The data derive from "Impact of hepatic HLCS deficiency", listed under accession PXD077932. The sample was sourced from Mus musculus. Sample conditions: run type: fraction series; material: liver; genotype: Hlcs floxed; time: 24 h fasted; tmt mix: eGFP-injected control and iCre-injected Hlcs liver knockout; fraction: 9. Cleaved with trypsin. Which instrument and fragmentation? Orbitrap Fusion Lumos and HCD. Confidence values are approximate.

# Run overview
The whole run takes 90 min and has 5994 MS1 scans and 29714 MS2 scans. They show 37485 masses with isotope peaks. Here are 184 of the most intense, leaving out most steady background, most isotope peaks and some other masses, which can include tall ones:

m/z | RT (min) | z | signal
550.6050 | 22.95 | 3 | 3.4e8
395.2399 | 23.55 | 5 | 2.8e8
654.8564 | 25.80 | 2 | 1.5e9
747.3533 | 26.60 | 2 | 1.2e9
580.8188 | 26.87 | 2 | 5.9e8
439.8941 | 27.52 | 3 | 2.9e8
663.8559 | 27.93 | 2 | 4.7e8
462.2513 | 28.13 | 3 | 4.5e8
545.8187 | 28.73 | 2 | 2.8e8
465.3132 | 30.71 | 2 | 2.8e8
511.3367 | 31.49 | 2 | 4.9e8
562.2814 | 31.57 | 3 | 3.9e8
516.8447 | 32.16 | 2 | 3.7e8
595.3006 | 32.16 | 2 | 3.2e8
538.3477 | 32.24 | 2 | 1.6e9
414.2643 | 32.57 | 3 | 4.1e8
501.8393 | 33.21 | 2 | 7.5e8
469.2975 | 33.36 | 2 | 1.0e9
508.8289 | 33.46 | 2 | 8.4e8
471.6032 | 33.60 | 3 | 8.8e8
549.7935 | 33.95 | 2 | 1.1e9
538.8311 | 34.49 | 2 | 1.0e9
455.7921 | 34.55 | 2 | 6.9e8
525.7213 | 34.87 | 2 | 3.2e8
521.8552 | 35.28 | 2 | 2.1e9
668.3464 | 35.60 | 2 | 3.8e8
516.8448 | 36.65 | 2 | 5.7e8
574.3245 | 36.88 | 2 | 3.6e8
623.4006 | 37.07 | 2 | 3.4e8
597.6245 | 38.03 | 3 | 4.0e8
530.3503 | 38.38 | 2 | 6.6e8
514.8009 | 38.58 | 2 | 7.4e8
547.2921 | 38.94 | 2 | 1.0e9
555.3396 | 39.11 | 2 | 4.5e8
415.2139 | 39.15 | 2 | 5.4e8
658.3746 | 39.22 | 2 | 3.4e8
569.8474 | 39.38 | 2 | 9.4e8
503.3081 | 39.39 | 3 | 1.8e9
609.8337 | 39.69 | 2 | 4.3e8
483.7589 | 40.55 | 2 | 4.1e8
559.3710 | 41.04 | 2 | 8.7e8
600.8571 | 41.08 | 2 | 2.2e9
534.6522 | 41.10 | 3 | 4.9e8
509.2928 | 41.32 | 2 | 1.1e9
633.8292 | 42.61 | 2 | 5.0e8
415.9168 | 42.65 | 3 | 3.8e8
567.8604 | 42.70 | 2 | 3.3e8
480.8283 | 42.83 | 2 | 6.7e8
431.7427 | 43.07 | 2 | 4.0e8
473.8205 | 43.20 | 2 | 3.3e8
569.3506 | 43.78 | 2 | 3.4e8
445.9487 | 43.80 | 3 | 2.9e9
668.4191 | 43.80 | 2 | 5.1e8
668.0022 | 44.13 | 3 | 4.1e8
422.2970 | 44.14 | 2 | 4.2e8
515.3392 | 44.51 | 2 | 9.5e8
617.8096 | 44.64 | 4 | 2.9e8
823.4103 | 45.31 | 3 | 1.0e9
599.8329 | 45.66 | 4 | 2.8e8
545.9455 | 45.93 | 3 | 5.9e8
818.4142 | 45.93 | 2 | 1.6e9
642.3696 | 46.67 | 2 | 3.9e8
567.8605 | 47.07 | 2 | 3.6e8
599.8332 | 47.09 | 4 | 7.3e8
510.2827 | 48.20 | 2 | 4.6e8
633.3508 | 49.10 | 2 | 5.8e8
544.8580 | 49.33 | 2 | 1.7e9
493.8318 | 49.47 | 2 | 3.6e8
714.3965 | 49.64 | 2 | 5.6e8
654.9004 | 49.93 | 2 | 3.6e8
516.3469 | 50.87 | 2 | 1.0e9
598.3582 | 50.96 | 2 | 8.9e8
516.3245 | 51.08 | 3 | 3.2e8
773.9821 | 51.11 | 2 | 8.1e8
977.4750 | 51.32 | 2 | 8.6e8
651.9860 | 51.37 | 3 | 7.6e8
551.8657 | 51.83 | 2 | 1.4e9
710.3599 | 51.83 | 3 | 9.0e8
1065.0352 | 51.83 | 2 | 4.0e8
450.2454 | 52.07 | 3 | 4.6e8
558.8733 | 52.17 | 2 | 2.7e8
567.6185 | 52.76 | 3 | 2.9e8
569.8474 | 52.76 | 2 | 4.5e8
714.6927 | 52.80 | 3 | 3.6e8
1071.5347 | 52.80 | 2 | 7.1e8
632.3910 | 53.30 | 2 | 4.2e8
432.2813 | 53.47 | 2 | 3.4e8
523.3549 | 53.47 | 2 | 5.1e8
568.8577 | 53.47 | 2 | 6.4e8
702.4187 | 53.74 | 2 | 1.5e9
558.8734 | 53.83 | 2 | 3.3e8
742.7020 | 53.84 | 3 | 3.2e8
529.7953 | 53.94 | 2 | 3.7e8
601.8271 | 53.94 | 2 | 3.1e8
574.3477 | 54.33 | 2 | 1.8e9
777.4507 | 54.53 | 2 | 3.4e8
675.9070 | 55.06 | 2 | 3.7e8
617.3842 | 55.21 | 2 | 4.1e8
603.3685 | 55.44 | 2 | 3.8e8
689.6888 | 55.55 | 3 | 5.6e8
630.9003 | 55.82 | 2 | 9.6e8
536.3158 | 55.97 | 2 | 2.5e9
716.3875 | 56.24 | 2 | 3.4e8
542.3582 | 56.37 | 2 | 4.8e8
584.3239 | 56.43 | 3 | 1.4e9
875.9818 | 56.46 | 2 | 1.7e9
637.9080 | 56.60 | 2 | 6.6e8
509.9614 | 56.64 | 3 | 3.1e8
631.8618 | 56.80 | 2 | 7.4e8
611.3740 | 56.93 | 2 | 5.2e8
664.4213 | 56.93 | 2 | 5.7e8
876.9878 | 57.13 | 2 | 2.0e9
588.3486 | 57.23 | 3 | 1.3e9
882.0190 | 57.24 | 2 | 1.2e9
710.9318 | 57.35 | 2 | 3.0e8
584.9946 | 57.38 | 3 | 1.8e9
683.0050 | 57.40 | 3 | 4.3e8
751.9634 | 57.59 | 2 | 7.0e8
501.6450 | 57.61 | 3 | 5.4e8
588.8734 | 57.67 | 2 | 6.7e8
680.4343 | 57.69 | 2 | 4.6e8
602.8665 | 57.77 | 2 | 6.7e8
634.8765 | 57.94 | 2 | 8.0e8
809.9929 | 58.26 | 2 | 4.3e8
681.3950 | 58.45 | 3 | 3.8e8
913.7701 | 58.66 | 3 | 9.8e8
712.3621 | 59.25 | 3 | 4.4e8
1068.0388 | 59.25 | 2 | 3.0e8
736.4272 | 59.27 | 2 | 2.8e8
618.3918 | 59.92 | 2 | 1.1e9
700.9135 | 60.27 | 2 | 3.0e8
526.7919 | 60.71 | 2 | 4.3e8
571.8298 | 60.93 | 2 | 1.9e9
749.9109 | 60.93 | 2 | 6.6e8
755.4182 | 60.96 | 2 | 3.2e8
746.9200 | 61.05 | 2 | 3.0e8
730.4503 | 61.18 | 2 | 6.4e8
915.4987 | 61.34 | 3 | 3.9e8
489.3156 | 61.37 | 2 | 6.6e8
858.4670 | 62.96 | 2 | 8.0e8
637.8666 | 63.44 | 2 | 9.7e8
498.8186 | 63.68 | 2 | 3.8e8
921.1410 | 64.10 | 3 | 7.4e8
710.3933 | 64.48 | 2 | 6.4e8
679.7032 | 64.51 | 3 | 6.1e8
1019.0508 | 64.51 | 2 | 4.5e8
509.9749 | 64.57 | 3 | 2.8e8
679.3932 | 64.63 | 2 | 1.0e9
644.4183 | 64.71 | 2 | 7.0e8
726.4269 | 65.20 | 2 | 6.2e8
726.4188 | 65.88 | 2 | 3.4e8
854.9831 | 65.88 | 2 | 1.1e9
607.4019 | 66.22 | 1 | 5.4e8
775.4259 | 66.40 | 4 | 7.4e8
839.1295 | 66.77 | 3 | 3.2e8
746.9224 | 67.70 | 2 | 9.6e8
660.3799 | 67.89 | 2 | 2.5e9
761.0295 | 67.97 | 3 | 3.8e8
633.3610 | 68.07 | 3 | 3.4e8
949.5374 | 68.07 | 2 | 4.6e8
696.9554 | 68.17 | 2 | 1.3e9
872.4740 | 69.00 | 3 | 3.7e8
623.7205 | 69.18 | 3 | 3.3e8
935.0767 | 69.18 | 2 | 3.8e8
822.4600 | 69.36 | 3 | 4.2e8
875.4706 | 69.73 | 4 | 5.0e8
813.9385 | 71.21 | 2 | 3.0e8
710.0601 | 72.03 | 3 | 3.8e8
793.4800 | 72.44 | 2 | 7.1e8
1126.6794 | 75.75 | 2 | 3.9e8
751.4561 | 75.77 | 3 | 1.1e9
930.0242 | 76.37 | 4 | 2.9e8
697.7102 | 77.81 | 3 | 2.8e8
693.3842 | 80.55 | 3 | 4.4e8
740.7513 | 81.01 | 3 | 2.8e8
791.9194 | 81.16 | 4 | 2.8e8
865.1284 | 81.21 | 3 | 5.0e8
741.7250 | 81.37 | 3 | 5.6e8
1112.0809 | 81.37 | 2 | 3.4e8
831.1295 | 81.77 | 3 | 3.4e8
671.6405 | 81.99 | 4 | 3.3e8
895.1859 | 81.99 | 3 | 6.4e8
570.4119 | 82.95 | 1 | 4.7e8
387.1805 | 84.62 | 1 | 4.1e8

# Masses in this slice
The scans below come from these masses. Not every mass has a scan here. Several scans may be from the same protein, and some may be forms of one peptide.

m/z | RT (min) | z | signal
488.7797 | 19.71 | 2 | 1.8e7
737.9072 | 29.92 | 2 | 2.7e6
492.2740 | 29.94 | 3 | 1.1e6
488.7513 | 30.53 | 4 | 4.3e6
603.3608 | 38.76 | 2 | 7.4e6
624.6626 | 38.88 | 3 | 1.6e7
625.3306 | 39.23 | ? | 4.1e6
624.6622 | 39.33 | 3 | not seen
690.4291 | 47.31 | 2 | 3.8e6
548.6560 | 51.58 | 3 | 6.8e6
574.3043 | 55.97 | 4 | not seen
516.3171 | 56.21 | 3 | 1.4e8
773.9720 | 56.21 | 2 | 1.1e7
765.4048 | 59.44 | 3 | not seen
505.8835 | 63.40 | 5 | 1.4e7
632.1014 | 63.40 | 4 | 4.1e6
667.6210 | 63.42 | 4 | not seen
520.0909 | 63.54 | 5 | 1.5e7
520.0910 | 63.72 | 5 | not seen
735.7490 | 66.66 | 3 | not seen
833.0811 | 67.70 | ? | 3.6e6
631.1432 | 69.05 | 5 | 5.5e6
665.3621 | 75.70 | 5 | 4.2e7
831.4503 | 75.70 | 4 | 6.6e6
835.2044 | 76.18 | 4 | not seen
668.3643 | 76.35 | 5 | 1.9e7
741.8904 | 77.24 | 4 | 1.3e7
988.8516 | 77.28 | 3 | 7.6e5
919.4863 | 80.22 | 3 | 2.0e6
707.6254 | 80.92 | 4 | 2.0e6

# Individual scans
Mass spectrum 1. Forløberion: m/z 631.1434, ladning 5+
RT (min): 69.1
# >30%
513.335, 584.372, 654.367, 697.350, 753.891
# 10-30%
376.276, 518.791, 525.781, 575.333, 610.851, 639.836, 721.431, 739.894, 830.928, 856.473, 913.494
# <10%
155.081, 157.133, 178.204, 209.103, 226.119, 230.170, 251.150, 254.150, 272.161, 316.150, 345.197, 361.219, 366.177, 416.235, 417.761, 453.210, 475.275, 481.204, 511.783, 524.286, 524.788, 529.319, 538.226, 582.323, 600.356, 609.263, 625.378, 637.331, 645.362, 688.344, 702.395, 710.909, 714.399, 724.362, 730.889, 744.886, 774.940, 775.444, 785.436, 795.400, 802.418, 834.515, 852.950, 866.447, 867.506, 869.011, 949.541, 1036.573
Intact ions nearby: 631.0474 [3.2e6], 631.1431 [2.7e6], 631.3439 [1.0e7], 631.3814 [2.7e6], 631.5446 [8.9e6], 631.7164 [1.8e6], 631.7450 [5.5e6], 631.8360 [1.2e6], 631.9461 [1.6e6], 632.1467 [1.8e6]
Interpretation: (tmt)-DALANAAGHLDDLPGALSALSDLHAHK(tmt) - confident, 99%
Source protein: Alpha globin 1 (Hba-a1, Q91VB8)
Explained peaks:
- b12++, 697.350
- b13++, 753.891
- y3, 584.372
- y2, 513.335
- y10++, 654.367
- b15++, 830.928
- b8, 913.494
- b9++, 525.781
- y1, 376.276
- y7++, 518.791
- y8++, 575.333
- b7, 856.473
- y9++, 610.851
- y4, 721.431
- b11++, 639.836
- b10++, 582.323
- b16++, 866.447
- b5, 714.399
- y4++, 361.219
- tag ion, 230.170
- b6, 785.436
- y5++, 417.761
- int. PGA, 226.119
- y13++ iso1, 775.444
- b3, 529.319
- int. PG, 155.081
- b4, 600.356
- y11++, 710.909
- y7, 1036.573
- b12-H2O++, 688.344
- y13++, 774.940
- b13-H2O++, 744.886
- int. HLDD, 481.204
- int. HA, 209.103
- y5, 834.515
- y6++, 475.275
- y10-H2O++, 645.362
- b14++, 802.418
- int. HL, 251.150
- y11-NH3++, 702.395
- int. ALS-H2O, 254.150
- int. HLD, 366.177
- y6, 949.541
- int. ALS, 272.161
- int. SDLH, 453.210
- int. LSD, 316.150
- b2, 416.235
- b1, 345.197

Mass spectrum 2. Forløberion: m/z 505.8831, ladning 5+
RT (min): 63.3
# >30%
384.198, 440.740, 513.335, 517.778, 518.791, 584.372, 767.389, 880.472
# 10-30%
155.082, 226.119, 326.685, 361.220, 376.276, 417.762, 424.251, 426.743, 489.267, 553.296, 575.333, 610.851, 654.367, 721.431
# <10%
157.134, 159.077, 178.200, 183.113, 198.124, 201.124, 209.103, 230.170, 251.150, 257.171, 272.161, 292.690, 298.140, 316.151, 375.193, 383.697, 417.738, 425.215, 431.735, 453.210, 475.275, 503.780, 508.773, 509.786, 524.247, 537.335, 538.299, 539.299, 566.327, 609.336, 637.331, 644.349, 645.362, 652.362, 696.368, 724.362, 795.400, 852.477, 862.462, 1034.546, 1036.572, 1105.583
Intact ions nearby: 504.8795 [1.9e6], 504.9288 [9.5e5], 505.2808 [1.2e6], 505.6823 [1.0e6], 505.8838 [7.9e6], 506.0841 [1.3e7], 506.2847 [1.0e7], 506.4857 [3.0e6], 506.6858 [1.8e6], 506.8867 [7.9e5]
Compared with scan 1, this peptide measures about 626.30 Da lighter. Shared peaks include scan 1's y4++, y5++, y6++, y7, y7++, y8++, y9++ and y10++. Moved by the same mass, divided by the ion's charge: scan 1's b11++ to 326.685 (b4++ here), b12++ to 384.198 (b5++ here), b13++ to 440.740 (b6++ here), b14++ to 489.267 (b7++ here), b15++ to 517.778 (b8++ here).
Interpretation: (tmt)-GHLDDLPGALSALSDLHAHK(tmt) - confident, 99%
Source protein: Alpha globin 1 (Hba-a1, Q91VB8)
Explained peaks:
- b5++, 384.198
- b6, 880.472
- b5, 767.389
- y2, 513.335
- y3, 584.372
- b8++, 517.778
- b6++, 440.740
- y7++, 518.791
- y1, 376.276
- y10++, 654.367
- y8++, 575.333
- int. PG, 155.082
- int. PGA, 226.119
- y4++, 361.220
- y4, 721.431
- b2, 424.251
- y9++, 610.851
- b9++, 553.296
- y5++, 417.762
- b4++, 326.685
- b7++, 489.267
- tag ion, 230.170
- a6, 852.477
- b4, 652.362
- int. HA, 209.103
- y6++, 475.275
- int. HL, 251.150
- int. SDLH, 453.210
- y10-H2O++, 645.362
- int. LSD, 316.151
- b3, 537.335
- b5-H2O++, 375.193
- b6-H2O, 862.462
- y7, 1036.572
- y3++, 292.690
- b8-H2O++, 508.773
- b9, 1105.583
- int. LS-H2O, 183.113
- int. ALS, 272.161
- b6-H2O++, 431.735
- y2++, 257.171
- int. LS, 201.124
- y7-H2O++, 509.786
- int. SA, 159.077
- y8-H2O++, 566.327
- int. LSD-H2O, 298.140
- b11-H2O++, 644.349
- b8, 1034.546

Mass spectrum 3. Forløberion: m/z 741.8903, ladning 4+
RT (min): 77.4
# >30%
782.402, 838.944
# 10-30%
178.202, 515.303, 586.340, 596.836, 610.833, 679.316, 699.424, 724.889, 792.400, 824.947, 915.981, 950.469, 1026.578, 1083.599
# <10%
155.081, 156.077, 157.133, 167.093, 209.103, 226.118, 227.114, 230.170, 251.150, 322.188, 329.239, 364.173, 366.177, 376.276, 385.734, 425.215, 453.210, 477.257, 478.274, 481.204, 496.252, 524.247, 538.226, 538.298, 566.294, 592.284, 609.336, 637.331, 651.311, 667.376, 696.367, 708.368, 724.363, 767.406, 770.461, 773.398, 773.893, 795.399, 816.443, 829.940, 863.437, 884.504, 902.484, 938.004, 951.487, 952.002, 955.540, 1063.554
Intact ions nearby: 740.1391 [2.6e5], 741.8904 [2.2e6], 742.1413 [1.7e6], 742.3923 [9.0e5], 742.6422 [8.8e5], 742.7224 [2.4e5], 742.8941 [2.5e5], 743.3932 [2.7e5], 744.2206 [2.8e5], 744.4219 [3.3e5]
Interpretation: (tmt)-VADALANAAGHLDDLPGALSALSDLHAH - confident, 99%
Source protein: Alpha globin 1 (Hba-a1, Q91VB8)
Explained peaks:
- b14++, 782.402
- b15++, 838.944
- b10, 1083.599
- y6, 679.316
- b17++, 915.981
- b11++, 610.833
- y9, 950.469
- y7, 792.400
- b5, 699.424
- b9, 1026.578
- b4, 586.340
- b3, 515.303
- b13++, 724.889
- b12++, 667.376
- b14-NH3++, 773.893
- b6, 770.461
- y8, 863.437
- int. PG, 155.081
- b8, 955.540
- int. PGA, 226.118
- y3, 364.173
- y2-H2O, 209.103
- y4, 477.257
- y2, 227.114
- int. SDLH, 453.210
- y1, 156.077
- b7, 884.504
- b15-H2O++, 829.940
- b14-H2O++, 773.398
- int. HLD, 366.177
- int. HLDD, 481.204
- y10, 1063.554
- tag ion, 230.170
- int. LHA, 322.188
- b1, 329.239
- y5, 592.284
- int. HL, 251.150

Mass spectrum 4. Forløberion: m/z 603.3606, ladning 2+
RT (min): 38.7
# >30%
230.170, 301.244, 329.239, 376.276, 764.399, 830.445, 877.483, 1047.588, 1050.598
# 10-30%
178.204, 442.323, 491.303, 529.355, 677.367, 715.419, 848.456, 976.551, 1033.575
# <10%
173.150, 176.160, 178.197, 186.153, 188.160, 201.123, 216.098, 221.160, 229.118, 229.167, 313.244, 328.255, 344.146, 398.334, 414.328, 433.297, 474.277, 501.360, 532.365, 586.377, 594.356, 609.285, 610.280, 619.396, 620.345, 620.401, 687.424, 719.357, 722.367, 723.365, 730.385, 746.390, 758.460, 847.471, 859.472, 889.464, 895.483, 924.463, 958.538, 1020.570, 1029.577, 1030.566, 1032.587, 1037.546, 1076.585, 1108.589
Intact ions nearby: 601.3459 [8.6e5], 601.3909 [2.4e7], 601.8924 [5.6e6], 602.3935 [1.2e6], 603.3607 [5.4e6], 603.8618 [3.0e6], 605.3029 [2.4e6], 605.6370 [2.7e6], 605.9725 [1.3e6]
Interpretation: (tmt)-VLSGEDK(tmt) - confident, 99%
Source protein: Alpha globin 1 (Hba-a1, Q91VB8)
Explained peaks:
- tag ion, 230.170
- y6, 877.483
- y1, 376.276
- b1, 329.239
- y5, 764.399
- b6, 830.445
- a1, 301.244
- b2, 442.323
- y4, 677.367
- y2, 491.303
- b3, 529.355
- b5, 715.419
- b4, 586.377
- prec-H2O++, 594.356
- a5, 687.424
- y3, 620.345
- a2, 414.328
- y6-H2O, 859.472
- y5-H2O, 746.390
- int. LS, 201.123
- a3, 501.360
- y2-NH3, 474.277

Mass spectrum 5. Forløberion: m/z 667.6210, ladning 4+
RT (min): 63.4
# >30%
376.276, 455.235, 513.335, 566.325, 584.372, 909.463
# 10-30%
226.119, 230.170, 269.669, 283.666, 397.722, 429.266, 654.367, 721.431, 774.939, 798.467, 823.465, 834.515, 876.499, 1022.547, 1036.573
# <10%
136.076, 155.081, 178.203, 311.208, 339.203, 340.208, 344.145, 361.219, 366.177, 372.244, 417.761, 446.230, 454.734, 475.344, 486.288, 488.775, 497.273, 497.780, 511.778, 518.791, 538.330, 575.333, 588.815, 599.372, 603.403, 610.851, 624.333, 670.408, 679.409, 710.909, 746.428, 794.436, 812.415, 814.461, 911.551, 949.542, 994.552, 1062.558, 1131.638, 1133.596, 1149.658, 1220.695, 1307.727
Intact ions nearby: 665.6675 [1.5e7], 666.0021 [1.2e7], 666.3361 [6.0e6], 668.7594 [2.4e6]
Compared with scan 2, this peptide measures about 142.08 Da heavier. The peaks in common include that scan's y4, y4++, y5++, y7, y7++, y8++, y9++ and y10++. Moved by the same mass, divided by the ion's charge: that scan's b2 to 566.325 (b4 here), b3 to 679.409 (b5 here), b4 to 794.436 (b6 here), b4++ to 397.722 (b6++ here), b5 to 909.463 (b7 here).
Interpretation: (tmt)-AAGHLDDLPGALSALSDLHAHK(tmt) - confident, 99%
Source protein: Alpha globin 1 (Hba-a1, Q91VB8)
Explained peaks:
- b7++, 455.235
- y2, 513.335
- b7, 909.463
- b4, 566.325
- y3, 584.372
- y1, 376.276
- b4++, 283.666
- b6++, 397.722
- b3, 429.266
- int. PGA, 226.119
- y14++, 823.465
- y4, 721.431
- y7, 1036.573
- y10++, 654.367
- y5, 834.515
- y13++, 774.939
- b8, 1022.547
- tag ion, 230.170
- b8++, 511.778
- y10, 1307.727
- a4, 538.330
- y8, 1149.658
- int. PG, 155.081
- b5++, 340.208
- b7-H2O++, 446.230
- y6, 949.542
- y9++, 610.851
- y11++, 710.909
- y9, 1220.695
- y8++, 575.333
- y7++, 518.791
- b2, 372.244
- int. HLD, 366.177
- int. LPGA, 339.203
- y5++, 417.761
- y4++, 361.219
- b10++, 588.815
- b6, 794.436
- y12++, 746.428
- int. LDD, 344.145
- a8, 994.552
- b5, 679.409
- int. PGALSA, 497.273
- y14-H2O++, 814.461
- y8-H2O, 1131.638
- b11++, 624.333

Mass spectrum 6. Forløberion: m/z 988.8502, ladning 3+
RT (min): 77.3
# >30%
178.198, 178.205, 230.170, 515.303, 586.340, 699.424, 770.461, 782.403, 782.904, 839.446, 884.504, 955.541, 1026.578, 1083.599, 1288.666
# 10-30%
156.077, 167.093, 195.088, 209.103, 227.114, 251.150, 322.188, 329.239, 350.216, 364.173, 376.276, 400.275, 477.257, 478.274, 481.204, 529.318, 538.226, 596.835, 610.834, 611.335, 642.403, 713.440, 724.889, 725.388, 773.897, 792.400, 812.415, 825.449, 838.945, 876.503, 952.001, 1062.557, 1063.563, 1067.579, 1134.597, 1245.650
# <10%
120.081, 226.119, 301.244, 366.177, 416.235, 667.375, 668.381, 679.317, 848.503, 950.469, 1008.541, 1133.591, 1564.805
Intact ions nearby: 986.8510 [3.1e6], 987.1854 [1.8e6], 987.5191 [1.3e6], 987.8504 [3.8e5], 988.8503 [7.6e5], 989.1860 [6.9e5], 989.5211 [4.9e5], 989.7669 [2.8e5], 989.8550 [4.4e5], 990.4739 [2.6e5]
Same neutral mass as scan 3, in a different charge state and at about the same time. Shared peaks include that scan's y1, y2, y3, y4, y6, y7, y9 and y10.
Interpretation: (tmt)-VADALANAAGHLDDLPGALSALSDLHAH - confident, 99%
Source protein: Alpha globin 1 (Hba-a1, Q91VB8)
Explained peaks:
- b10, 1083.599
- b14++, 782.403
- b5, 699.424
- b3, 515.303
- b9, 1026.578
- b7, 884.504
- tag ion, 230.170
- b4, 586.340
- b8, 955.541
- b6, 770.461
- y13, 1288.666
- b13++ iso1, 725.388
- y1, 156.077
- y10, 1063.563
- y3, 364.173
- y2, 227.114
- b11++, 610.834
- int. HLDD, 481.204
- b13++, 724.889
- y2-H2O, 209.103
- b15++, 838.945
- b1, 329.239
- int. HL, 251.150
- y11, 1134.597
- y4, 477.257
- int. GH-CO, 167.093
- b2, 400.275
- int. LHA, 322.188
- y7, 792.400
- int. GH, 195.088
- int. HLD, 366.177
- y9, 950.469
- a1, 301.244
- int. PGA, 226.119
- y6, 679.317
- b12++, 667.375

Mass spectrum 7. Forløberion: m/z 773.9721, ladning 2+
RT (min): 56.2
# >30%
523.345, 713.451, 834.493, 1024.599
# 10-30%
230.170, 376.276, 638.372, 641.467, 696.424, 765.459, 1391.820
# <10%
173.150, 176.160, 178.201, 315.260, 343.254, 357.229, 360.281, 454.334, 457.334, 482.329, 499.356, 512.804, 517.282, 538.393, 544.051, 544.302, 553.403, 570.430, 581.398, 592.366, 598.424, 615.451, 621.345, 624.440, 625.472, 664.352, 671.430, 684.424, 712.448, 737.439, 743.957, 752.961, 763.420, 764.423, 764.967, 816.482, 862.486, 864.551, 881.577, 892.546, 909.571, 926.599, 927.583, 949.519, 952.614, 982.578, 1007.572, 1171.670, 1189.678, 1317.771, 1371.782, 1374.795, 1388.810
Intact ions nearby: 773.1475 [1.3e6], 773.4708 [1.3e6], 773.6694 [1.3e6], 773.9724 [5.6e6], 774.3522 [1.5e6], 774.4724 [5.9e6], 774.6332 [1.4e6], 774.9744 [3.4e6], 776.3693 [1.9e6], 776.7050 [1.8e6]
Interpretation: (tmt)-LRVDPVN(deam)FK(tmt) - confident, 99%
Source protein: Alpha globin 1 (Hba-a1, Q91VB8) (or a close relative)
Explained peaks:
- b4, 713.451
- y2, 523.345
- b7, 1024.599
- y5, 834.493
- b4-NH3, 696.424
- y3, 638.372
- tag ion, 230.170
- prec-NH3++, 765.459
- y1, 376.276
- b7-NH3, 1007.572
- b2, 499.356
- a6, 881.577
- b2-NH3, 482.329
- b6, 909.571
- b7++, 512.804
- b4++, 357.229
- b1, 343.254
- b3-NH3, 581.398
- prec-H2O++, 764.967
- b3, 598.424
- b8, 1171.670
- a3, 570.430
- b6-NH3, 892.546
- a1, 315.260
- y3-NH3, 621.345
- y6, 949.519
- y4, 737.439

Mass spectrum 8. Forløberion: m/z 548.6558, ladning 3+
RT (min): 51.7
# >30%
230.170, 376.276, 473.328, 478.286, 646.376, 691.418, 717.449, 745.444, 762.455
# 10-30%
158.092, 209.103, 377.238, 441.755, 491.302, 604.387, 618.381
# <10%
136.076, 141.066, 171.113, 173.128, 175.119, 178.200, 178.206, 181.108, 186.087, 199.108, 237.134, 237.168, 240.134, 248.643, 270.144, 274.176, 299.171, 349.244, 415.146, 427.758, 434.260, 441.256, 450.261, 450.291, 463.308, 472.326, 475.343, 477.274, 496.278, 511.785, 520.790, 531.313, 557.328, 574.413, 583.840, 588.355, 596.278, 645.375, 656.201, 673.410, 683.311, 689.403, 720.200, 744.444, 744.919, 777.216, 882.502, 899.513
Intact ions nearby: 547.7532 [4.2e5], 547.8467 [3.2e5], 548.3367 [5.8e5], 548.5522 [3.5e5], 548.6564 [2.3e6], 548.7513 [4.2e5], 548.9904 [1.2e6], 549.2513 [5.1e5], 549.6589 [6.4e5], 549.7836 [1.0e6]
Interpretation: (tmt)-FTPAVHASLDK(tmt) - confident, 99%
Source protein: Alpha globin 1 (Hba-a1, Q91VB8)
Explained peaks:
- b5, 745.444
- b4, 646.376
- y1, 376.276
- y4, 691.418
- y5, 762.455
- a5, 717.449
- tag ion, 230.170
- b2, 478.286
- b6++, 441.755
- a4, 618.381
- y2, 491.302
- y3, 604.387
- int. HA, 209.103
- b1, 377.238
- y6, 899.513
- y6++, 450.261
- y5-H2O, 744.444
- b7++, 477.274
- int. HA-CO, 181.108
- b8-H2O++, 511.785
- y6-H2O++, 441.256
- b8++, 520.790
- int. AV, 171.113
- y4-H2O, 673.410
- a1, 349.244
- a2, 450.291
- int. TP, 199.108
- y9++, 583.840
- b3-H2O, 557.328
- int. VH, 237.134
- b6, 882.502
- int. TPA, 270.144

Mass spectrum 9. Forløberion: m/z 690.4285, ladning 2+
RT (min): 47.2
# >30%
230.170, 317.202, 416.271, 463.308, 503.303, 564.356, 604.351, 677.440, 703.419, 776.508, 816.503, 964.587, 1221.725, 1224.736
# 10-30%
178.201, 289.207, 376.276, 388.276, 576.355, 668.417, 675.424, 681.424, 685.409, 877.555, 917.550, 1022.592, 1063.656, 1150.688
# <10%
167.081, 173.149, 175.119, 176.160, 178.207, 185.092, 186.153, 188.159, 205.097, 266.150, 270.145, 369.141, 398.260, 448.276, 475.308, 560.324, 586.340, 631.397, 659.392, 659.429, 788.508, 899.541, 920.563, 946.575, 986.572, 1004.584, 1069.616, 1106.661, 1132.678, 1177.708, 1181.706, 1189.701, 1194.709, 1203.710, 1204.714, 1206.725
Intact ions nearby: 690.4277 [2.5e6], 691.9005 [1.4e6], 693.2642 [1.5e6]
Interpretation: (tmt)-SVSTVLTSK(tmt) - confident, 99%
Source protein: Alpha globin 1 (Hba-a1, Q91VB8)
Explained peaks:
- tag ion, 230.170
- y4, 677.440
- b5, 703.419
- b4, 604.351
- y3, 564.356
- y7, 964.587
- b1, 317.202
- b6, 816.503
- y2, 463.308
- b3, 503.303
- b2, 416.271
- y5, 776.508
- y1, 376.276
- y8, 1063.656
- a5, 675.424
- prec-H2O++, 681.424
- y6, 877.555
- b7, 917.550
- a2, 388.276
- a1, 289.207
- a4, 576.355
- b5-H2O, 685.409
- b8, 1004.584
- b4-H2O, 586.340
- a3, 475.308
- b8-H2O, 986.572
- b7-H2O, 899.541
- b2-H2O, 398.260
- y7-H2O, 946.575
- a6, 788.508
- y4-H2O, 659.429

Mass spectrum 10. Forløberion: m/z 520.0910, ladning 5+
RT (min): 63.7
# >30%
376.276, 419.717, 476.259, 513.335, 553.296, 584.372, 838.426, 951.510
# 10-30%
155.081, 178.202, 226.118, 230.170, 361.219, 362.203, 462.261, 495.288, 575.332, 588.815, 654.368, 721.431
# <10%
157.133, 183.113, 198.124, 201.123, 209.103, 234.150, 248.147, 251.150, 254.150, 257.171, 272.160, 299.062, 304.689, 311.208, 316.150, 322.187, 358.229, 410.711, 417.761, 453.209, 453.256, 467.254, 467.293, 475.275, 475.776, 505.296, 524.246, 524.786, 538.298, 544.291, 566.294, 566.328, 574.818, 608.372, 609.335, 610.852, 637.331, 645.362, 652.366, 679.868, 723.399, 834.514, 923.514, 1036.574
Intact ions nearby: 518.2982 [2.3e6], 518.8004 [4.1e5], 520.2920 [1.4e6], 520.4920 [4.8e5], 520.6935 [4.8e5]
Compared with scan 5, the neutral mass is about 71.04 Da lighter. Shared peaks include that scan's y4, y4++, y5, y5++, y7, y8++, y9++ and y10++. Shifted by that mass, divided by the ion's charge: that scan's b3 to 358.229 (b2 here), b4 to 495.288 (b3 here), b4++ to 248.147 (b3++ here), b5 to 608.372 (b4 here), b5++ to 304.689 (b4++ here).
Interpretation: (tmt)-AGHLDDLPGALSALSDLHAHK(tmt) - confident, 99%
Source protein: Alpha globin 1 (Hba-a1, Q91VB8)
Explained peaks:
- b6++, 419.717
- y3, 584.372
- y2, 513.335
- b9++, 553.296
- b7++, 476.259
- b6, 838.426
- b7, 951.510
- y1, 376.276
- y10++, 654.368
- y8++, 575.332
- b3, 495.288
- int. PGA, 226.118
- y4++, 361.219
- y4, 721.431
- b10++, 588.815
- int. PG, 155.081
- b5++, 362.203
- tag ion, 230.170
- y9++, 610.852
- y5++, 417.761
- b8++, 524.786
- b3++, 248.147
- int. HA, 209.103
- b6-H2O++, 410.711
- a7, 923.514
- y6++ iso1, 475.776
- int. SDLH, 453.209
- y6++, 475.275
- b5, 723.399
- b4, 608.372
- int. HL, 251.150
- b7-H2O++, 467.254
- int. LSD, 316.150
- y2++, 257.171
- y7, 1036.574
- b2, 358.229
- b11++, 645.362
- y8-H2O++, 566.328
- int. LS, 201.123
- int. LS-H2O, 183.113
- a3, 467.293
- b9-H2O++, 544.291
- b4++, 304.689
- int. LHA, 322.187
- b12-H2O++, 679.868
- int. ALS, 272.160
- int. ALS-H2O, 254.150
- y5, 834.514

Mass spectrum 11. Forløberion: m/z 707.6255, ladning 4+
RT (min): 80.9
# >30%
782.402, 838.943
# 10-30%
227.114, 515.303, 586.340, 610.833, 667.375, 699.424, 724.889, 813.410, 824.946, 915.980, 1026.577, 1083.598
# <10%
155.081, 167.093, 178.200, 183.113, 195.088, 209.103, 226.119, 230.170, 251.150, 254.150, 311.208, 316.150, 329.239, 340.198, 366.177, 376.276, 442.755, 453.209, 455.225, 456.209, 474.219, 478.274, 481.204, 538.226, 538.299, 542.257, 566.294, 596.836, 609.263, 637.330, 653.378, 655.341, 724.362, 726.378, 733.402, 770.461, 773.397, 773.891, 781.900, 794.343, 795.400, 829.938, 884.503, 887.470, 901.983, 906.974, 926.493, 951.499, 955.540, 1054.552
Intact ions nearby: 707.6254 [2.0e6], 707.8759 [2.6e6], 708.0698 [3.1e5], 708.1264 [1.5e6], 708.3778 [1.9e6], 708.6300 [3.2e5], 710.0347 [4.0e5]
Against scan 6, the neutral mass is about 137.06 Da lighter. The peaks in common include scan 6's b8, b9, b10, b11++, b12++, b13++, b14++ and b15++. Shifted by that mass: that scan's y3 to 227.114 (y2 here), y4 to 340.198 (y3 here), y6 to 542.257 (y5 here), y7 to 655.341 (y6 here), y9 to 813.410 (y8 here).
Interpretation: (tmt)-VADALANAAGHLDDLPGALSALSDLHA - confident, 99%
Source protein: Alpha globin 1 (Hba-a1, Q91VB8)
Explained peaks:
- b14++, 782.402
- b15++, 838.943
- y2, 227.114
- b10, 1083.598
- b11++, 610.833
- b17++, 915.980
- y8, 813.410
- b13++, 724.889
- b9, 1026.577
- b5, 699.424
- b4, 586.340
- b12++, 667.375
- b3, 515.303
- b8, 955.540
- y5, 542.257
- b6, 770.461
- y6, 655.341
- int. PGA, 226.119
- int. PG, 155.081
- y7, 726.378
- b7, 884.503
- b14-NH3++, 773.891
- b14-H2O++, 773.397
- b18++, 951.499
- int. HL, 251.150
- y3, 340.198
- int. HLDD, 481.204
- b15-H2O++, 829.938
- y9, 926.493
- y2-H2O, 209.103
- y6-H2O, 637.330
- int. SDLH, 453.209
- int. LSD, 316.150
- b16++, 887.470
- b1, 329.239
- y4, 455.225
- int. HLD, 366.177
- tag ion, 230.170
- y8-H2O, 795.400
- b17-H2O++, 906.974
- int. GH-CO, 167.093
- y11, 1054.552
- int. GH, 195.088

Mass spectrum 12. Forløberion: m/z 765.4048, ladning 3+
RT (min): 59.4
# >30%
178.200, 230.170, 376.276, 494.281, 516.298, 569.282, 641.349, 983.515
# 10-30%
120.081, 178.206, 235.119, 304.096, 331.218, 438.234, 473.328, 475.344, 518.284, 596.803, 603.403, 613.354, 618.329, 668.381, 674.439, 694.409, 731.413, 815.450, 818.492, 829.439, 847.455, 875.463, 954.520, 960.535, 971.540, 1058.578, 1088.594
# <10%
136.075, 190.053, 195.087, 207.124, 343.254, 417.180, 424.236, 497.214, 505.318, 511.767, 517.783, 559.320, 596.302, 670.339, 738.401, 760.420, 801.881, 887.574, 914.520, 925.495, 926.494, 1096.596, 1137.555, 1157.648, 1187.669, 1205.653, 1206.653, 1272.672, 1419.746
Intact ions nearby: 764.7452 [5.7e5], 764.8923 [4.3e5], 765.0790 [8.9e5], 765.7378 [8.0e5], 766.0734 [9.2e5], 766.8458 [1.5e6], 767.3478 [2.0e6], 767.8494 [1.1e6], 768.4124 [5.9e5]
Interpretation: (tmt)-TYFPHFDVSH(ox)GSAQVK(tmt) - likely, 75%
Source protein: Alpha globin 1 (Hba-a1, Q91VB8), if the peptide is right
Explained peaks:
- b3, 641.349
- y1, 376.276
- tag ion, 230.170
- b7++, 569.282
- b2, 494.281
- y7, 971.540
- int. PH, 235.119
- y2, 475.344
- b5++, 438.234
- y8, 1058.578
- immonium F, 120.081
- y3, 603.403
- a3, 613.354
- y6, 818.492
- b5, 875.463
- b1, 331.218
- y4, 674.439
- y7-NH3, 954.520
- int. PH-CO, 207.124
- y9, 1157.648
- int. PHFD, 497.214
- b4, 738.401
- immonium Y, 136.075
- y10, 1272.672
- y11, 1419.746
- b12-H2O++, 801.881
- b7, 1137.555
- b6++, 511.767

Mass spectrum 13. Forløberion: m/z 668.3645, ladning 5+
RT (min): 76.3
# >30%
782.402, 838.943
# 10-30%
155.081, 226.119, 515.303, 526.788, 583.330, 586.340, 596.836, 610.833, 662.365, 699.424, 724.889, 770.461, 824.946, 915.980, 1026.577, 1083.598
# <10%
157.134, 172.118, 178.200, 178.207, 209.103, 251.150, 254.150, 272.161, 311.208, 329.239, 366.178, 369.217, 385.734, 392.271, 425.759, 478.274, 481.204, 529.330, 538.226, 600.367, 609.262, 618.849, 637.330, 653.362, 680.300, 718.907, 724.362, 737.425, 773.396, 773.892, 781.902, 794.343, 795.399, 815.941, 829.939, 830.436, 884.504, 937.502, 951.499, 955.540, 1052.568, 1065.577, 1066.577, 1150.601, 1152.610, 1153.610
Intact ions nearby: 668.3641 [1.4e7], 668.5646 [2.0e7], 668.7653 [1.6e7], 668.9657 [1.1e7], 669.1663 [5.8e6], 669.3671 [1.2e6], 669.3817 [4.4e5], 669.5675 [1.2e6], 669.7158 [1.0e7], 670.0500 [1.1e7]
Against scan 3, this peptide measures about 373.25 Da heavier. Shared peaks include that scan's b8, b9, b10, b11++, b13++, b14++, b15++ and b17++. Shifted by that mass: that scan's y1 to 529.330 (y2 here), y2 to 600.367 (y3 here), y3 to 737.425 (y4 here), y6 to 1052.568 (y7 here).
Interpretation: (tmt)-VADALANAAGHLDDLPGALSALSDLHAH(ox)K(tmt) - probable, 90%
Source protein: Alpha globin 1 (Hba-a1, Q91VB8)
Explained peaks:
- b14++, 782.402
- b15++, 838.943
- y10++, 662.365
- b10, 1083.598
- b11++, 610.833
- b4, 586.340
- b5, 699.424
- b17++, 915.980
- b3, 515.303
- b9, 1026.577
- y8++, 583.330
- b13++, 724.889
- int. PGA, 226.119
- b6, 770.461
- y7++, 526.788
- int. PG, 155.081
- y9++, 618.849
- b18++, 951.499
- b7, 884.504
- b14-NH3++, 773.892
- y3, 600.367
- y2, 529.330
- b8, 955.540
- b14-H2O++, 773.396
- y5++, 425.759
- y4++, 369.217
- y11++, 718.907
- y4, 737.425
- b15-NH3++, 830.436
- int. HLDD, 481.204
- b15-H2O++, 829.939
- b1, 329.239
- int. HA, 209.103
- int. ALS-H2O, 254.150
- y10-H2O++, 653.362
- int. HL, 251.150
- y7, 1052.568
- b10-NH3, 1066.577
- int. ALS, 272.161
- int. HLD, 366.178

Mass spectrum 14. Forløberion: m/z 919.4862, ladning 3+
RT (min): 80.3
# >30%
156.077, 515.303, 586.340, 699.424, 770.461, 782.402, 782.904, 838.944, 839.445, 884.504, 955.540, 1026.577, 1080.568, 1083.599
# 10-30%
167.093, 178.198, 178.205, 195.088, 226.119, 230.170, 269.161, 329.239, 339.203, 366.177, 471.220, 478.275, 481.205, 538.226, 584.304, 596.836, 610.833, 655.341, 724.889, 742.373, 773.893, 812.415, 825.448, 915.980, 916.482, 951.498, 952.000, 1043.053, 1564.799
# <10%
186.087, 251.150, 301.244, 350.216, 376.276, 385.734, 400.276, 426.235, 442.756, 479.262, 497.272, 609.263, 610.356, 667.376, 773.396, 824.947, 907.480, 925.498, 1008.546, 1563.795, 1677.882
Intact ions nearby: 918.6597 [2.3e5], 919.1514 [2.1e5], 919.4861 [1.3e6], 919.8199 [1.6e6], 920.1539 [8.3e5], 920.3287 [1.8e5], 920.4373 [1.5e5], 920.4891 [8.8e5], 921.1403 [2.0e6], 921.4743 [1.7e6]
Against scan 11, the neutral mass is about 71.04 Da lighter. Shared peaks include scan 11's b10, b11++, b12++, b13++, b14++, b15++, b17++ and b18++. Shifted by that mass: scan 11's y2 to 156.077 (y1 here), y3 to 269.161 (y2 here), y5 to 471.220 (y4 here), y6 to 584.304 (y5 here), y7 to 655.341 (y6 here).
Interpretation: (tmt)-VADALANAAGHLDDLPGALSALSDLH - confident, 99%
Source protein: Alpha globin 1 (Hba-a1, Q91VB8)
Explained peaks:
- b14++ iso1, 782.904
- y1, 156.077
- b14++, 782.402
- b10, 1083.599
- b15++ iso1, 839.445
- b5, 699.424
- b9, 1026.577
- b3, 515.303
- b15++, 838.944
- b6, 770.461
- b8, 955.540
- b7, 884.504
- b4, 586.340
- y11, 1080.568
- b11++, 610.833
- y2, 269.161
- b17++ iso1, 916.482
- b13++, 724.889
- tag ion, 230.170
- y4, 471.220
- b17++, 915.980
- int. HLDD, 481.205
- int. GH-CO, 167.093
- int. PGA, 226.119
- b14-NH3++, 773.893
- y3-H2O, 366.177
- b1, 329.239
- y5, 584.304
- int. LPGA, 339.203
- int. GH, 195.088
- y7, 742.373
- b20-NH3++, 1043.053
- b18++, 951.498
- y6, 655.341
- b14 iso1, 1564.799
- a1, 301.244
- b2, 400.276
- b12++, 667.376
- b14-H2O++, 773.396
- int. PGALSA, 497.272
- y2-H2O, 251.150
- int. AN, 186.087
- b14, 1563.795
- int. PGALS, 426.235

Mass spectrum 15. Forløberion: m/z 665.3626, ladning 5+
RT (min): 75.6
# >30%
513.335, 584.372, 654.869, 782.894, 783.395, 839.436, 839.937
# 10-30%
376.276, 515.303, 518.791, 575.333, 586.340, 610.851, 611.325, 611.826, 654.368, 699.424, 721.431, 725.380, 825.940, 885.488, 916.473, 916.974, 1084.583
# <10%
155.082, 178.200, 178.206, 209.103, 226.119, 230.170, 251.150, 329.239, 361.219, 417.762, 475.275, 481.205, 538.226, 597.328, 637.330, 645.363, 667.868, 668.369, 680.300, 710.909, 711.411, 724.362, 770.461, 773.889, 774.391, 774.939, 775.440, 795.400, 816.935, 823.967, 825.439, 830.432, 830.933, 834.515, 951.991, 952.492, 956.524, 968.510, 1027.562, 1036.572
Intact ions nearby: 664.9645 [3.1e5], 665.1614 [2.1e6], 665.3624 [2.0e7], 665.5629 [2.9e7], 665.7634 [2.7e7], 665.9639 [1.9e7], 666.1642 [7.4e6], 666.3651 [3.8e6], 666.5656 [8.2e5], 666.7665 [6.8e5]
Against scan 13, this peptide measures about 15.01 Da lighter. Recurring here: scan 13's b1, b3, b4, b5 and b6.
Interpretation: (tmt)-VADALAN(deam)AAGHLDDLPGALSALSDLHAHK(tmt) - confident, 99%
Source protein: Alpha globin 1 (Hba-a1, Q91VB8)
Explained peaks:
- b14++ iso1, 783.395
- b14++, 782.894
- b15++ iso1, 839.937
- b15++, 839.436
- y2, 513.335
- y3, 584.372
- y10++ iso1, 654.869
- y10++, 654.368
- b17++ iso1, 916.974
- b10, 1084.583
- y1, 376.276
- b7, 885.488
- b4, 586.340
- y4, 721.431
- b3, 515.303
- y9++, 610.851
- b11++ iso1, 611.826
- y7++, 518.791
- b5, 699.424
- y8++, 575.333
- b11++, 611.325
- b13++, 725.380
- b17++, 916.473
- int. PG, 155.082
- int. PGA, 226.119
- b9, 1027.562
- b18++ iso1, 952.492
- y13++ iso1, 775.440
- b12++ iso1, 668.369
- y4++, 361.219
- b8, 956.524
- b12++, 667.868
- y11++ iso1, 711.411
- tag ion, 230.170
- y7, 1036.572
- y5++, 417.762
- y11++, 710.909
- y13++, 774.939
- b14-H2O++ iso1, 774.391
- b18++, 951.991
- int. HLDD, 481.205
- b6, 770.461
- y10-H2O++, 645.363
- b15-H2O++ iso1, 830.933
- y5, 834.515
- b14-H2O++, 773.889
- b15-H2O++, 830.432
- int. HA, 209.103
- b1, 329.239
- int. HL, 251.150
- y6++, 475.275

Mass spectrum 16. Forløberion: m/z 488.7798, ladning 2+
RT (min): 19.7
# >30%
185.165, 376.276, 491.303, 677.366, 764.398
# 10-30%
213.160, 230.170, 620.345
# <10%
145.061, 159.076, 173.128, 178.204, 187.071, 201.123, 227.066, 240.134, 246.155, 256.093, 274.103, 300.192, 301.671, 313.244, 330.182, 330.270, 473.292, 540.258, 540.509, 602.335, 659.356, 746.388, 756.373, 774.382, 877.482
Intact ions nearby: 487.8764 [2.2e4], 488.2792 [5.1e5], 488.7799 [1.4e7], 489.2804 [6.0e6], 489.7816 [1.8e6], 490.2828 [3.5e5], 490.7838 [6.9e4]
Compared with scan 4, this peptide measures about 229.16 Da lighter. Recurring here: that scan's y1, y2, y3, y4, y5 and y6. Moved by the same mass: that scan's b2 to 213.160, b3 to 300.192.
Interpretation: VLSGEDK(tmt) - confident, 99%
Source protein: Alpha globin 1 (Hba-a1, Q91VB8)
Explained peaks:
- y5, 764.398
- a2, 185.165
- y1, 376.276
- y2, 491.303
- y4, 677.366
- tag ion, 230.170
- b2, 213.160
- y3, 620.345
- y5-H2O, 746.388
- y6, 877.482
- int. SG, 145.061
- y3-H2O, 602.335
- int. LS, 201.123
- int. GE, 187.071
- int. LS-CO, 173.128
- int. SGE, 274.103
- int. GE-CO, 159.076
- y4-H2O, 659.356
- y2-H2O, 473.292
- b3, 300.192
- y4-H2O++, 330.182
- int. SGE-H2O, 256.093

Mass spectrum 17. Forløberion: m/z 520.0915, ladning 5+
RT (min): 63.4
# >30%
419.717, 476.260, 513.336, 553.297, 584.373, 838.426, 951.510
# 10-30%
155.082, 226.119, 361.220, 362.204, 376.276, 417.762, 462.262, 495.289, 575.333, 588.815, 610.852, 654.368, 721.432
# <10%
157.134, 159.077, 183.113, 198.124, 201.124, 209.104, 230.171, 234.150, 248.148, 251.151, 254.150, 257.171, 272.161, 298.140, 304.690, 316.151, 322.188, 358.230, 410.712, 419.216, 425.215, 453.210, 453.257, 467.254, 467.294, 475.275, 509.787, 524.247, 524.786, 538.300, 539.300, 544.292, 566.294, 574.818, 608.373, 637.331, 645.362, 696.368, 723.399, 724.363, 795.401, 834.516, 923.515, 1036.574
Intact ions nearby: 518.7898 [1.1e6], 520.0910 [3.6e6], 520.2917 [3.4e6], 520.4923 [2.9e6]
The same precursor as scan 10 and at about the same time. Recurring here: scan 10's y4++, y5, y5++, y6++, y7, y8++, y9++ and y10++.
Interpretation: (tmt)-AGHLDDLPGALSALSDLHAHK(tmt) - confident, 99%
Source protein: Alpha globin 1 (Hba-a1, Q91VB8)
Explained peaks:
- b6++, 419.717
- y2, 513.336
- b7++, 476.260
- y3, 584.373
- b9++, 553.297
- b6, 838.426
- b7, 951.510
- y1, 376.276
- y10++, 654.368
- y8++, 575.333
- b3, 495.289
- y4++, 361.220
- b10++, 588.815
- b5++, 362.204
- y4, 721.432
- int. PGA, 226.119
- y9++, 610.852
- y5++, 417.762
- int. PG, 155.082
- tag ion, 230.171
- b8++, 524.786
- int. HA, 209.104
- b5, 723.399
- b6-H2O++, 410.712
- b11++, 645.362
- y6++, 475.275
- b3++, 248.148
- int. SDLH, 453.210
- a7, 923.515
- int. HL, 251.151
- b4, 608.373
- int. LSD, 316.151
- a3, 467.294
- b7-H2O++, 467.254
- b9-H2O++, 544.292
- b4++, 304.690
- b2, 358.230
- int. LS-H2O, 183.113
- y7, 1036.574
- y5, 834.516
- int. ALS, 272.161
- y7-H2O++, 509.787
- y2++, 257.171
- int. LHA, 322.188
- int. SA, 159.077
- int. LS, 201.124
- int. ALS-H2O, 254.150
- int. LSD-H2O, 298.140

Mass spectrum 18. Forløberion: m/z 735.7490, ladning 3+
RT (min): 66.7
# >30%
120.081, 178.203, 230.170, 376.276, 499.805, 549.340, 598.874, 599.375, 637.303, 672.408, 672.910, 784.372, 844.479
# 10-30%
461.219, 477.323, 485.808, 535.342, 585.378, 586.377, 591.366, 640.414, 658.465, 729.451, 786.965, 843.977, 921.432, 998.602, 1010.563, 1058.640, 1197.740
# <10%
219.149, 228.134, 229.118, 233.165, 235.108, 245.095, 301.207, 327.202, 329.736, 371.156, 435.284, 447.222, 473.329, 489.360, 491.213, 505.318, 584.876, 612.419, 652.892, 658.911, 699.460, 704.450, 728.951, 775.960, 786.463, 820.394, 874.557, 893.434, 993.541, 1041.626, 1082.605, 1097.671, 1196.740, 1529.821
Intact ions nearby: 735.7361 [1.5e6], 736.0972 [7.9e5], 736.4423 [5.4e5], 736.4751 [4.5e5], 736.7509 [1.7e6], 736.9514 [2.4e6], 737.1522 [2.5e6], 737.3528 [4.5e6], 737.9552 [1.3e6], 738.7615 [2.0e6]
Interpretation: (tmt)-EYDFHLLPSGIINTK(tmt) - confident, 99%
Source protein: Adenylosuccinate synthetase isozyme 1 (Adss1, P28650)
Explained peaks:
- immonium F, 120.081
- b4, 784.372
- y1, 376.276
- b3, 637.303
- tag ion, 230.170
- y8, 1058.640
- y3, 591.366
- b5++, 461.219
- b5, 921.432
- y2, 477.323
- y4, 704.450
- y12-H2O++, 775.960
- a5, 893.434
- y6, 874.557

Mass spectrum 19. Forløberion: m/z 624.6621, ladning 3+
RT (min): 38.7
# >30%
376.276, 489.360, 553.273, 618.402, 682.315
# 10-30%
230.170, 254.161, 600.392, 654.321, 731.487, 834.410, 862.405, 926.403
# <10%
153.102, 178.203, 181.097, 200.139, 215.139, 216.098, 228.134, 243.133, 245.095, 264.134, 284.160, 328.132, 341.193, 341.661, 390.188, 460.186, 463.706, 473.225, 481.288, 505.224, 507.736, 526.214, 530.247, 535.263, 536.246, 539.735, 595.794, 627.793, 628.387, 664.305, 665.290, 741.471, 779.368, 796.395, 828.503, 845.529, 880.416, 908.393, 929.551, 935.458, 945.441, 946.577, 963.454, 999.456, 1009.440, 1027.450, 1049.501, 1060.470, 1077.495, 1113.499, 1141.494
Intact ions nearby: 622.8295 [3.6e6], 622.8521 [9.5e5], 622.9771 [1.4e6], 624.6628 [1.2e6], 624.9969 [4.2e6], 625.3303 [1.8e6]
Interpretation: RPSPDEPM(ox)TNLELK(tmt) - confident, 99%
Source protein: Cysteine and histidine-rich domain-containing protein 1 (Chordc1, Q9D1P4)
Explained peaks:
- b6, 682.315
- y2, 489.360
- y3, 618.402
- b5, 553.273
- y1, 376.276
- y4, 731.487
- a6, 654.321
- y3-H2O, 600.392
- b8, 926.403
- tag ion, 230.170
- b2, 254.161
- b8-CH4SO, 862.405
- y6, 946.577
- b10, 1141.494
- y5, 845.529
- b10-CH4SO, 1077.495
- int. PM(ox), 245.095
- b6-H2O, 664.305
- b7++, 390.188
- b3, 341.193
- b5-NH3, 536.246
- b7, 779.368
- int. TN, 216.098
- y5-NH3, 828.503
- y6-NH3, 929.551
- b8++, 463.706
- b9-H2O, 1009.440
- b6++, 341.661
- b5-H2O, 535.263
- b6-NH3, 665.290
- b11++, 627.793
- int. PSPDE, 526.214
- int. PM(ox)TN, 460.186
- int. LE, 243.133
- b9, 1027.450
- a10, 1113.499
- int. LE-CO, 215.139
- int. NL, 228.134
- b9-H2O++, 505.224
- b9-CH4SO, 963.454
- int. NL-CO, 200.139
- a9, 999.456
- b8-H2O, 908.393

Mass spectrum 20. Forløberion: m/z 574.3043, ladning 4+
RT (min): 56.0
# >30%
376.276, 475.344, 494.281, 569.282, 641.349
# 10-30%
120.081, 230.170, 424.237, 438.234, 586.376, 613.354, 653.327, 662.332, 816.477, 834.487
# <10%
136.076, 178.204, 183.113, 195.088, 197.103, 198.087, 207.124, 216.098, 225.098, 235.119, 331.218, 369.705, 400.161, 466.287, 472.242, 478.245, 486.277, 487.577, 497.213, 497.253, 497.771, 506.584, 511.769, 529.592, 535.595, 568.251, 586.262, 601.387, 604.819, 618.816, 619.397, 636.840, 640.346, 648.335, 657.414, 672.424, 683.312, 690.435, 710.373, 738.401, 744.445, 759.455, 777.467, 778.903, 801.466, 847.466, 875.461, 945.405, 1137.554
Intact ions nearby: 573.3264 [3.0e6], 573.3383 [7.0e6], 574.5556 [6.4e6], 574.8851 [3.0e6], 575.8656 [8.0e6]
Interpretation: not identified

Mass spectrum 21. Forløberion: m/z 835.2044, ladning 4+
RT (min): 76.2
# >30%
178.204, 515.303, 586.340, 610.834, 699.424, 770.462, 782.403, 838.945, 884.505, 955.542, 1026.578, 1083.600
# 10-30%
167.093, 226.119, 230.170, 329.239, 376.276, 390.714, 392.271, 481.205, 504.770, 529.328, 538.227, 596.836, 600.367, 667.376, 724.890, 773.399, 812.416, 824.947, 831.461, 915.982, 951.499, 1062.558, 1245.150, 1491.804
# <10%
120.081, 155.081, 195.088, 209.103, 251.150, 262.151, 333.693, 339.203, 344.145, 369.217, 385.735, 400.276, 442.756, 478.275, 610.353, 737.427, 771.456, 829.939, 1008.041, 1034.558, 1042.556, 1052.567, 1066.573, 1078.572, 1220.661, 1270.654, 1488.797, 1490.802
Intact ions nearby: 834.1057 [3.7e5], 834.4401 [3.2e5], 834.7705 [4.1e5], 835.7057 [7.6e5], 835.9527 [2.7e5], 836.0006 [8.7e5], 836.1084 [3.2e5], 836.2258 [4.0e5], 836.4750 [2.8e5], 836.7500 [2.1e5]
Same neutral mass as scan 13, in a different charge state and at about the same time. Shared peaks include scan 13's b15++, b17++, b18++, y2, y3, y4, y4++ and y7.
Interpretation: (tmt)-VADALANAAGHLDDLPGALSALSDLHAH(ox)K(tmt) - probable, 90%
Source protein: Alpha globin 1 (Hba-a1, Q91VB8)
Explained peaks:
- b14++, 782.403
- b10, 1083.600
- b15++, 838.945
- b5, 699.424
- b9, 1026.578
- b8, 955.542
- b6, 770.462
- b11++, 610.834
- b4, 586.340
- b7, 884.505
- b3, 515.303
- y1, 376.276
- b18++, 951.499
- tag ion, 230.170
- b13++, 724.890
- b17++, 915.982
- y3, 600.367
- int. PGA, 226.119
- y2, 529.328
- y14++, 831.461
- b12++, 667.376
- b14-H2O++, 773.399
- b1, 329.239
- int. HLDD, 481.205
- int. GH-CO, 167.093
- int. PG, 155.081
- int. HA, 209.103
- b15-H2O++, 829.939
- y7-H2O, 1034.558
- y4++, 369.217
- b19++, 1008.041
- y4, 737.427
- int. GH, 195.088
- b2, 400.276
- int. HL, 251.150
- b20-H2O++, 1042.556
- y7, 1052.567
- b10-NH3, 1066.573
- b11, 1220.661
- int. LPGA, 339.203
- int. LDD, 344.145
- b21-NH3++, 1078.572

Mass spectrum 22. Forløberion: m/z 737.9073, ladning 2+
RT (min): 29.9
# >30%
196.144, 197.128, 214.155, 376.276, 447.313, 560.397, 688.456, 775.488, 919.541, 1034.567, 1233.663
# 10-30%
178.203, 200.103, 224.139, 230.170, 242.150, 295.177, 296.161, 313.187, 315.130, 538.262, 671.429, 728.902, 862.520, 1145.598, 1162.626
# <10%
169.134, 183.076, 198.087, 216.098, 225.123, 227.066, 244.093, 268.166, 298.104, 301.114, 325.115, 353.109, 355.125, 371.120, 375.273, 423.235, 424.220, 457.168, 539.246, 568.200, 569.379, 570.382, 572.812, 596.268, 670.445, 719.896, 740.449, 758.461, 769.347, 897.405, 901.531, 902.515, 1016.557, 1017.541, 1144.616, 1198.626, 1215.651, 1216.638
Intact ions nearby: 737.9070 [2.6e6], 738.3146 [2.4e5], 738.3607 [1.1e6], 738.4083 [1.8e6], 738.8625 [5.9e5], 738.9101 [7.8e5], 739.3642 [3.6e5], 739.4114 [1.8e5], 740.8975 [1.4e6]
Interpretation: QIAQDGSSQLAK(tmt) - confident, 99%
Source protein: Rab-interacting lysosomal protein (Rilp, Q5ND29)
Explained peaks:
- y2, 447.313
- y7, 919.541
- y8, 1034.567
- a2, 214.155
- y3, 560.397
- y1, 376.276
- y5, 775.488
- y10, 1233.663
- y4, 688.456
- y6, 862.520
- y9, 1162.626
- tag ion, 230.170
- b2, 242.150
- b3, 313.187
- y4-NH3, 671.429
- b3-H2O, 295.177
- prec-H2O++, 728.902
- int. AQ, 200.103
- b3-NH3, 296.161
- b2-H2O, 224.139
- y9-NH3, 1145.598
- b5-H2O, 538.262
- int. AQD, 315.130
- int. QD, 244.093
- b4-H2O, 423.235
- y8-H2O, 1016.557
- b2-NH3, 225.123
- y7-H2O, 901.531
- y10-H2O, 1215.651
- y9-H2O, 1144.616
- y8-NH3, 1017.541
- b4-NH3, 424.220
- b5-NH3, 539.246
- int. SQ, 216.098
- y9-H2O++, 572.812
- y10-NH3, 1216.638
- int. QDG, 301.114
- y7-NH3, 902.515
- y4-H2O, 670.445
- b6-NH3, 596.268
- b9-H2O, 897.405
- y5-NH3, 758.461
- int. SQ-H2O, 198.087
- b8-H2O, 769.347

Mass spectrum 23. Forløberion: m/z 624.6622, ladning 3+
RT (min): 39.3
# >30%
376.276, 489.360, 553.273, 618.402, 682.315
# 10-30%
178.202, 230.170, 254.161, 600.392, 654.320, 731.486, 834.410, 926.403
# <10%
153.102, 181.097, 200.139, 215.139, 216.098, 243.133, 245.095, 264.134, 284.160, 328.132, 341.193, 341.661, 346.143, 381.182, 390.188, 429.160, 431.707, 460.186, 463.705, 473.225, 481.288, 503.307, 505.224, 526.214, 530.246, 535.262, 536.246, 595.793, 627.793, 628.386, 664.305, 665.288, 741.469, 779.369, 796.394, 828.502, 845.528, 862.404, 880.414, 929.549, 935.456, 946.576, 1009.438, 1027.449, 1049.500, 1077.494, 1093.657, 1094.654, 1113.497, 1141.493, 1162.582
Same precursor as scan 19. The peaks in common include that scan's b10, b11++, y1, y2, y3, y4, y5 and y6.
Interpretation: RPSPDEPM(ox)TNLELK(tmt) - confident, 99%
Source protein: Cysteine and histidine-rich domain-containing protein 1 (Chordc1, Q9D1P4)
Explained peaks:
- b6, 682.315
- y2, 489.360
- y3, 618.402
- b5, 553.273
- y1, 376.276
- y4, 731.486
- a6, 654.320
- tag ion, 230.170
- y3-H2O, 600.392
- b8, 926.403
- b2, 254.161
- y5, 845.528
- b10-CH4SO, 1077.494
- int. PM(ox), 245.095
- y6, 946.576
- b8-CH4SO, 862.404
- b6-H2O, 664.305
- b10, 1141.493
- int. PM(ox)T-H2O, 328.132
- b3, 341.193
- b7++, 390.188
- y6-NH3, 929.549
- y5-NH3, 828.502
- int. TN, 216.098
- b8++, 463.705
- b7, 779.369
- b5-NH3, 536.246
- int. PM(ox)TN, 460.186
- b9-H2O, 1009.438
- b6++, 341.661
- int. LE-CO, 215.139
- b9-H2O++, 505.224
- b7-H2O++, 381.182
- b6-NH3, 665.288
- int. LE, 243.133
- b11++, 627.793
- b9, 1027.449
- b5-H2O, 535.262
- int. SPDE, 429.160
- int. PSPDE, 526.214
- int. PM(ox)T, 346.143
- a10, 1113.497

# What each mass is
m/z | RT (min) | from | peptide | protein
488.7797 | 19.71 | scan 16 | VLSGEDK(tmt) | Hba-a1
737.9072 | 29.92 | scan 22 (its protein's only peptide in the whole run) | QIAQDGSSQLAK(tmt) | Rilp (rests on one peptide)
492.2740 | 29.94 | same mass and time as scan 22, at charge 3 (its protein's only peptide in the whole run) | QIAQDGSSQLAK(tmt) | Rilp (rests on one peptide)
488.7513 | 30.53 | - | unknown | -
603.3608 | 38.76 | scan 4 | (tmt)-VLSGEDK(tmt) | Hba-a1
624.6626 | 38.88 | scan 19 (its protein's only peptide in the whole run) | RPSPDEPM(ox)TNLELK(tmt) | Chordc1 (rests on one peptide)
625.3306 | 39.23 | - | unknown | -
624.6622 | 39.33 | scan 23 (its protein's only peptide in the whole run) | RPSPDEPM(ox)TNLELK(tmt) | Chordc1 (rests on one peptide)
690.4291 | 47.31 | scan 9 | (tmt)-SVSTVLTSK(tmt) | Hba-a1
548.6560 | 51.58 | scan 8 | (tmt)-FTPAVHASLDK(tmt) | Hba-a1
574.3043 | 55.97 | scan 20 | unknown | -
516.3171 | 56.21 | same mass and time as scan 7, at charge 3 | (tmt)-LRVDPVN(deam)FK(tmt) | Hba-a1 (or a close relative)
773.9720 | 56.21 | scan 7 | (tmt)-LRVDPVN(deam)FK(tmt) | Hba-a1 (or a close relative)
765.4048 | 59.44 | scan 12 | (tmt)-TYFPHFDVSH(ox)GSAQVK(tmt) (uncertain) | Hba-a1, if the peptide is right
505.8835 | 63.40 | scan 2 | (tmt)-GHLDDLPGALSALSDLHAHK(tmt) | Hba-a1
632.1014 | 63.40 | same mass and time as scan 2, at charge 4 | (tmt)-GHLDDLPGALSALSDLHAHK(tmt) | Hba-a1
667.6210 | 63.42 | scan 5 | (tmt)-AAGHLDDLPGALSALSDLHAHK(tmt) | Hba-a1
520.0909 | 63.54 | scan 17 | (tmt)-AGHLDDLPGALSALSDLHAHK(tmt) | Hba-a1
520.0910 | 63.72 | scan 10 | (tmt)-AGHLDDLPGALSALSDLHAHK(tmt) | Hba-a1
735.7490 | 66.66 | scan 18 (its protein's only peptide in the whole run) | (tmt)-EYDFHLLPSGIINTK(tmt) | Adss1 (rests on one peptide)
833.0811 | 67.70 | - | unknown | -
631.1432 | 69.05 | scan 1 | (tmt)-DALANAAGHLDDLPGALSALSDLHAHK(tmt) | Hba-a1
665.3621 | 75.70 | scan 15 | (tmt)-VADALAN(deam)AAGHLDDLPGALSALSDLHAHK(tmt) | Hba-a1
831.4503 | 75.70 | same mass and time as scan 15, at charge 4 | (tmt)-VADALAN(deam)AAGHLDDLPGALSALSDLHAHK(tmt) | Hba-a1
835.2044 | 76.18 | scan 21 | (tmt)-VADALANAAGHLDDLPGALSALSDLHAH(ox)K(tmt) | Hba-a1
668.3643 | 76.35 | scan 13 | (tmt)-VADALANAAGHLDDLPGALSALSDLHAH(ox)K(tmt) | Hba-a1
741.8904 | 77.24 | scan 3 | (tmt)-VADALANAAGHLDDLPGALSALSDLHAH | Hba-a1
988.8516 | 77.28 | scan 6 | (tmt)-VADALANAAGHLDDLPGALSALSDLHAH | Hba-a1
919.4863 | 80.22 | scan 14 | (tmt)-VADALANAAGHLDDLPGALSALSDLH | Hba-a1
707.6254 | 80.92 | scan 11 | (tmt)-VADALANAAGHLDDLPGALSALSDLHA | Hba-a1

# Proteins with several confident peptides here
- Scans 1, 2, 3, 4, 5, 6, 7, 8, 9, 10, 11, 13, 14, 15, 16, 17 and 21: 12 peptides of Alpha globin 1 (Hba-a1, Q91VB8). These scans cover residues 2-8, 63-100, 118-128 and 132-140 of its 142 residues. 1 of the peptides could also come from a close relative. Scan 12 may belong here too.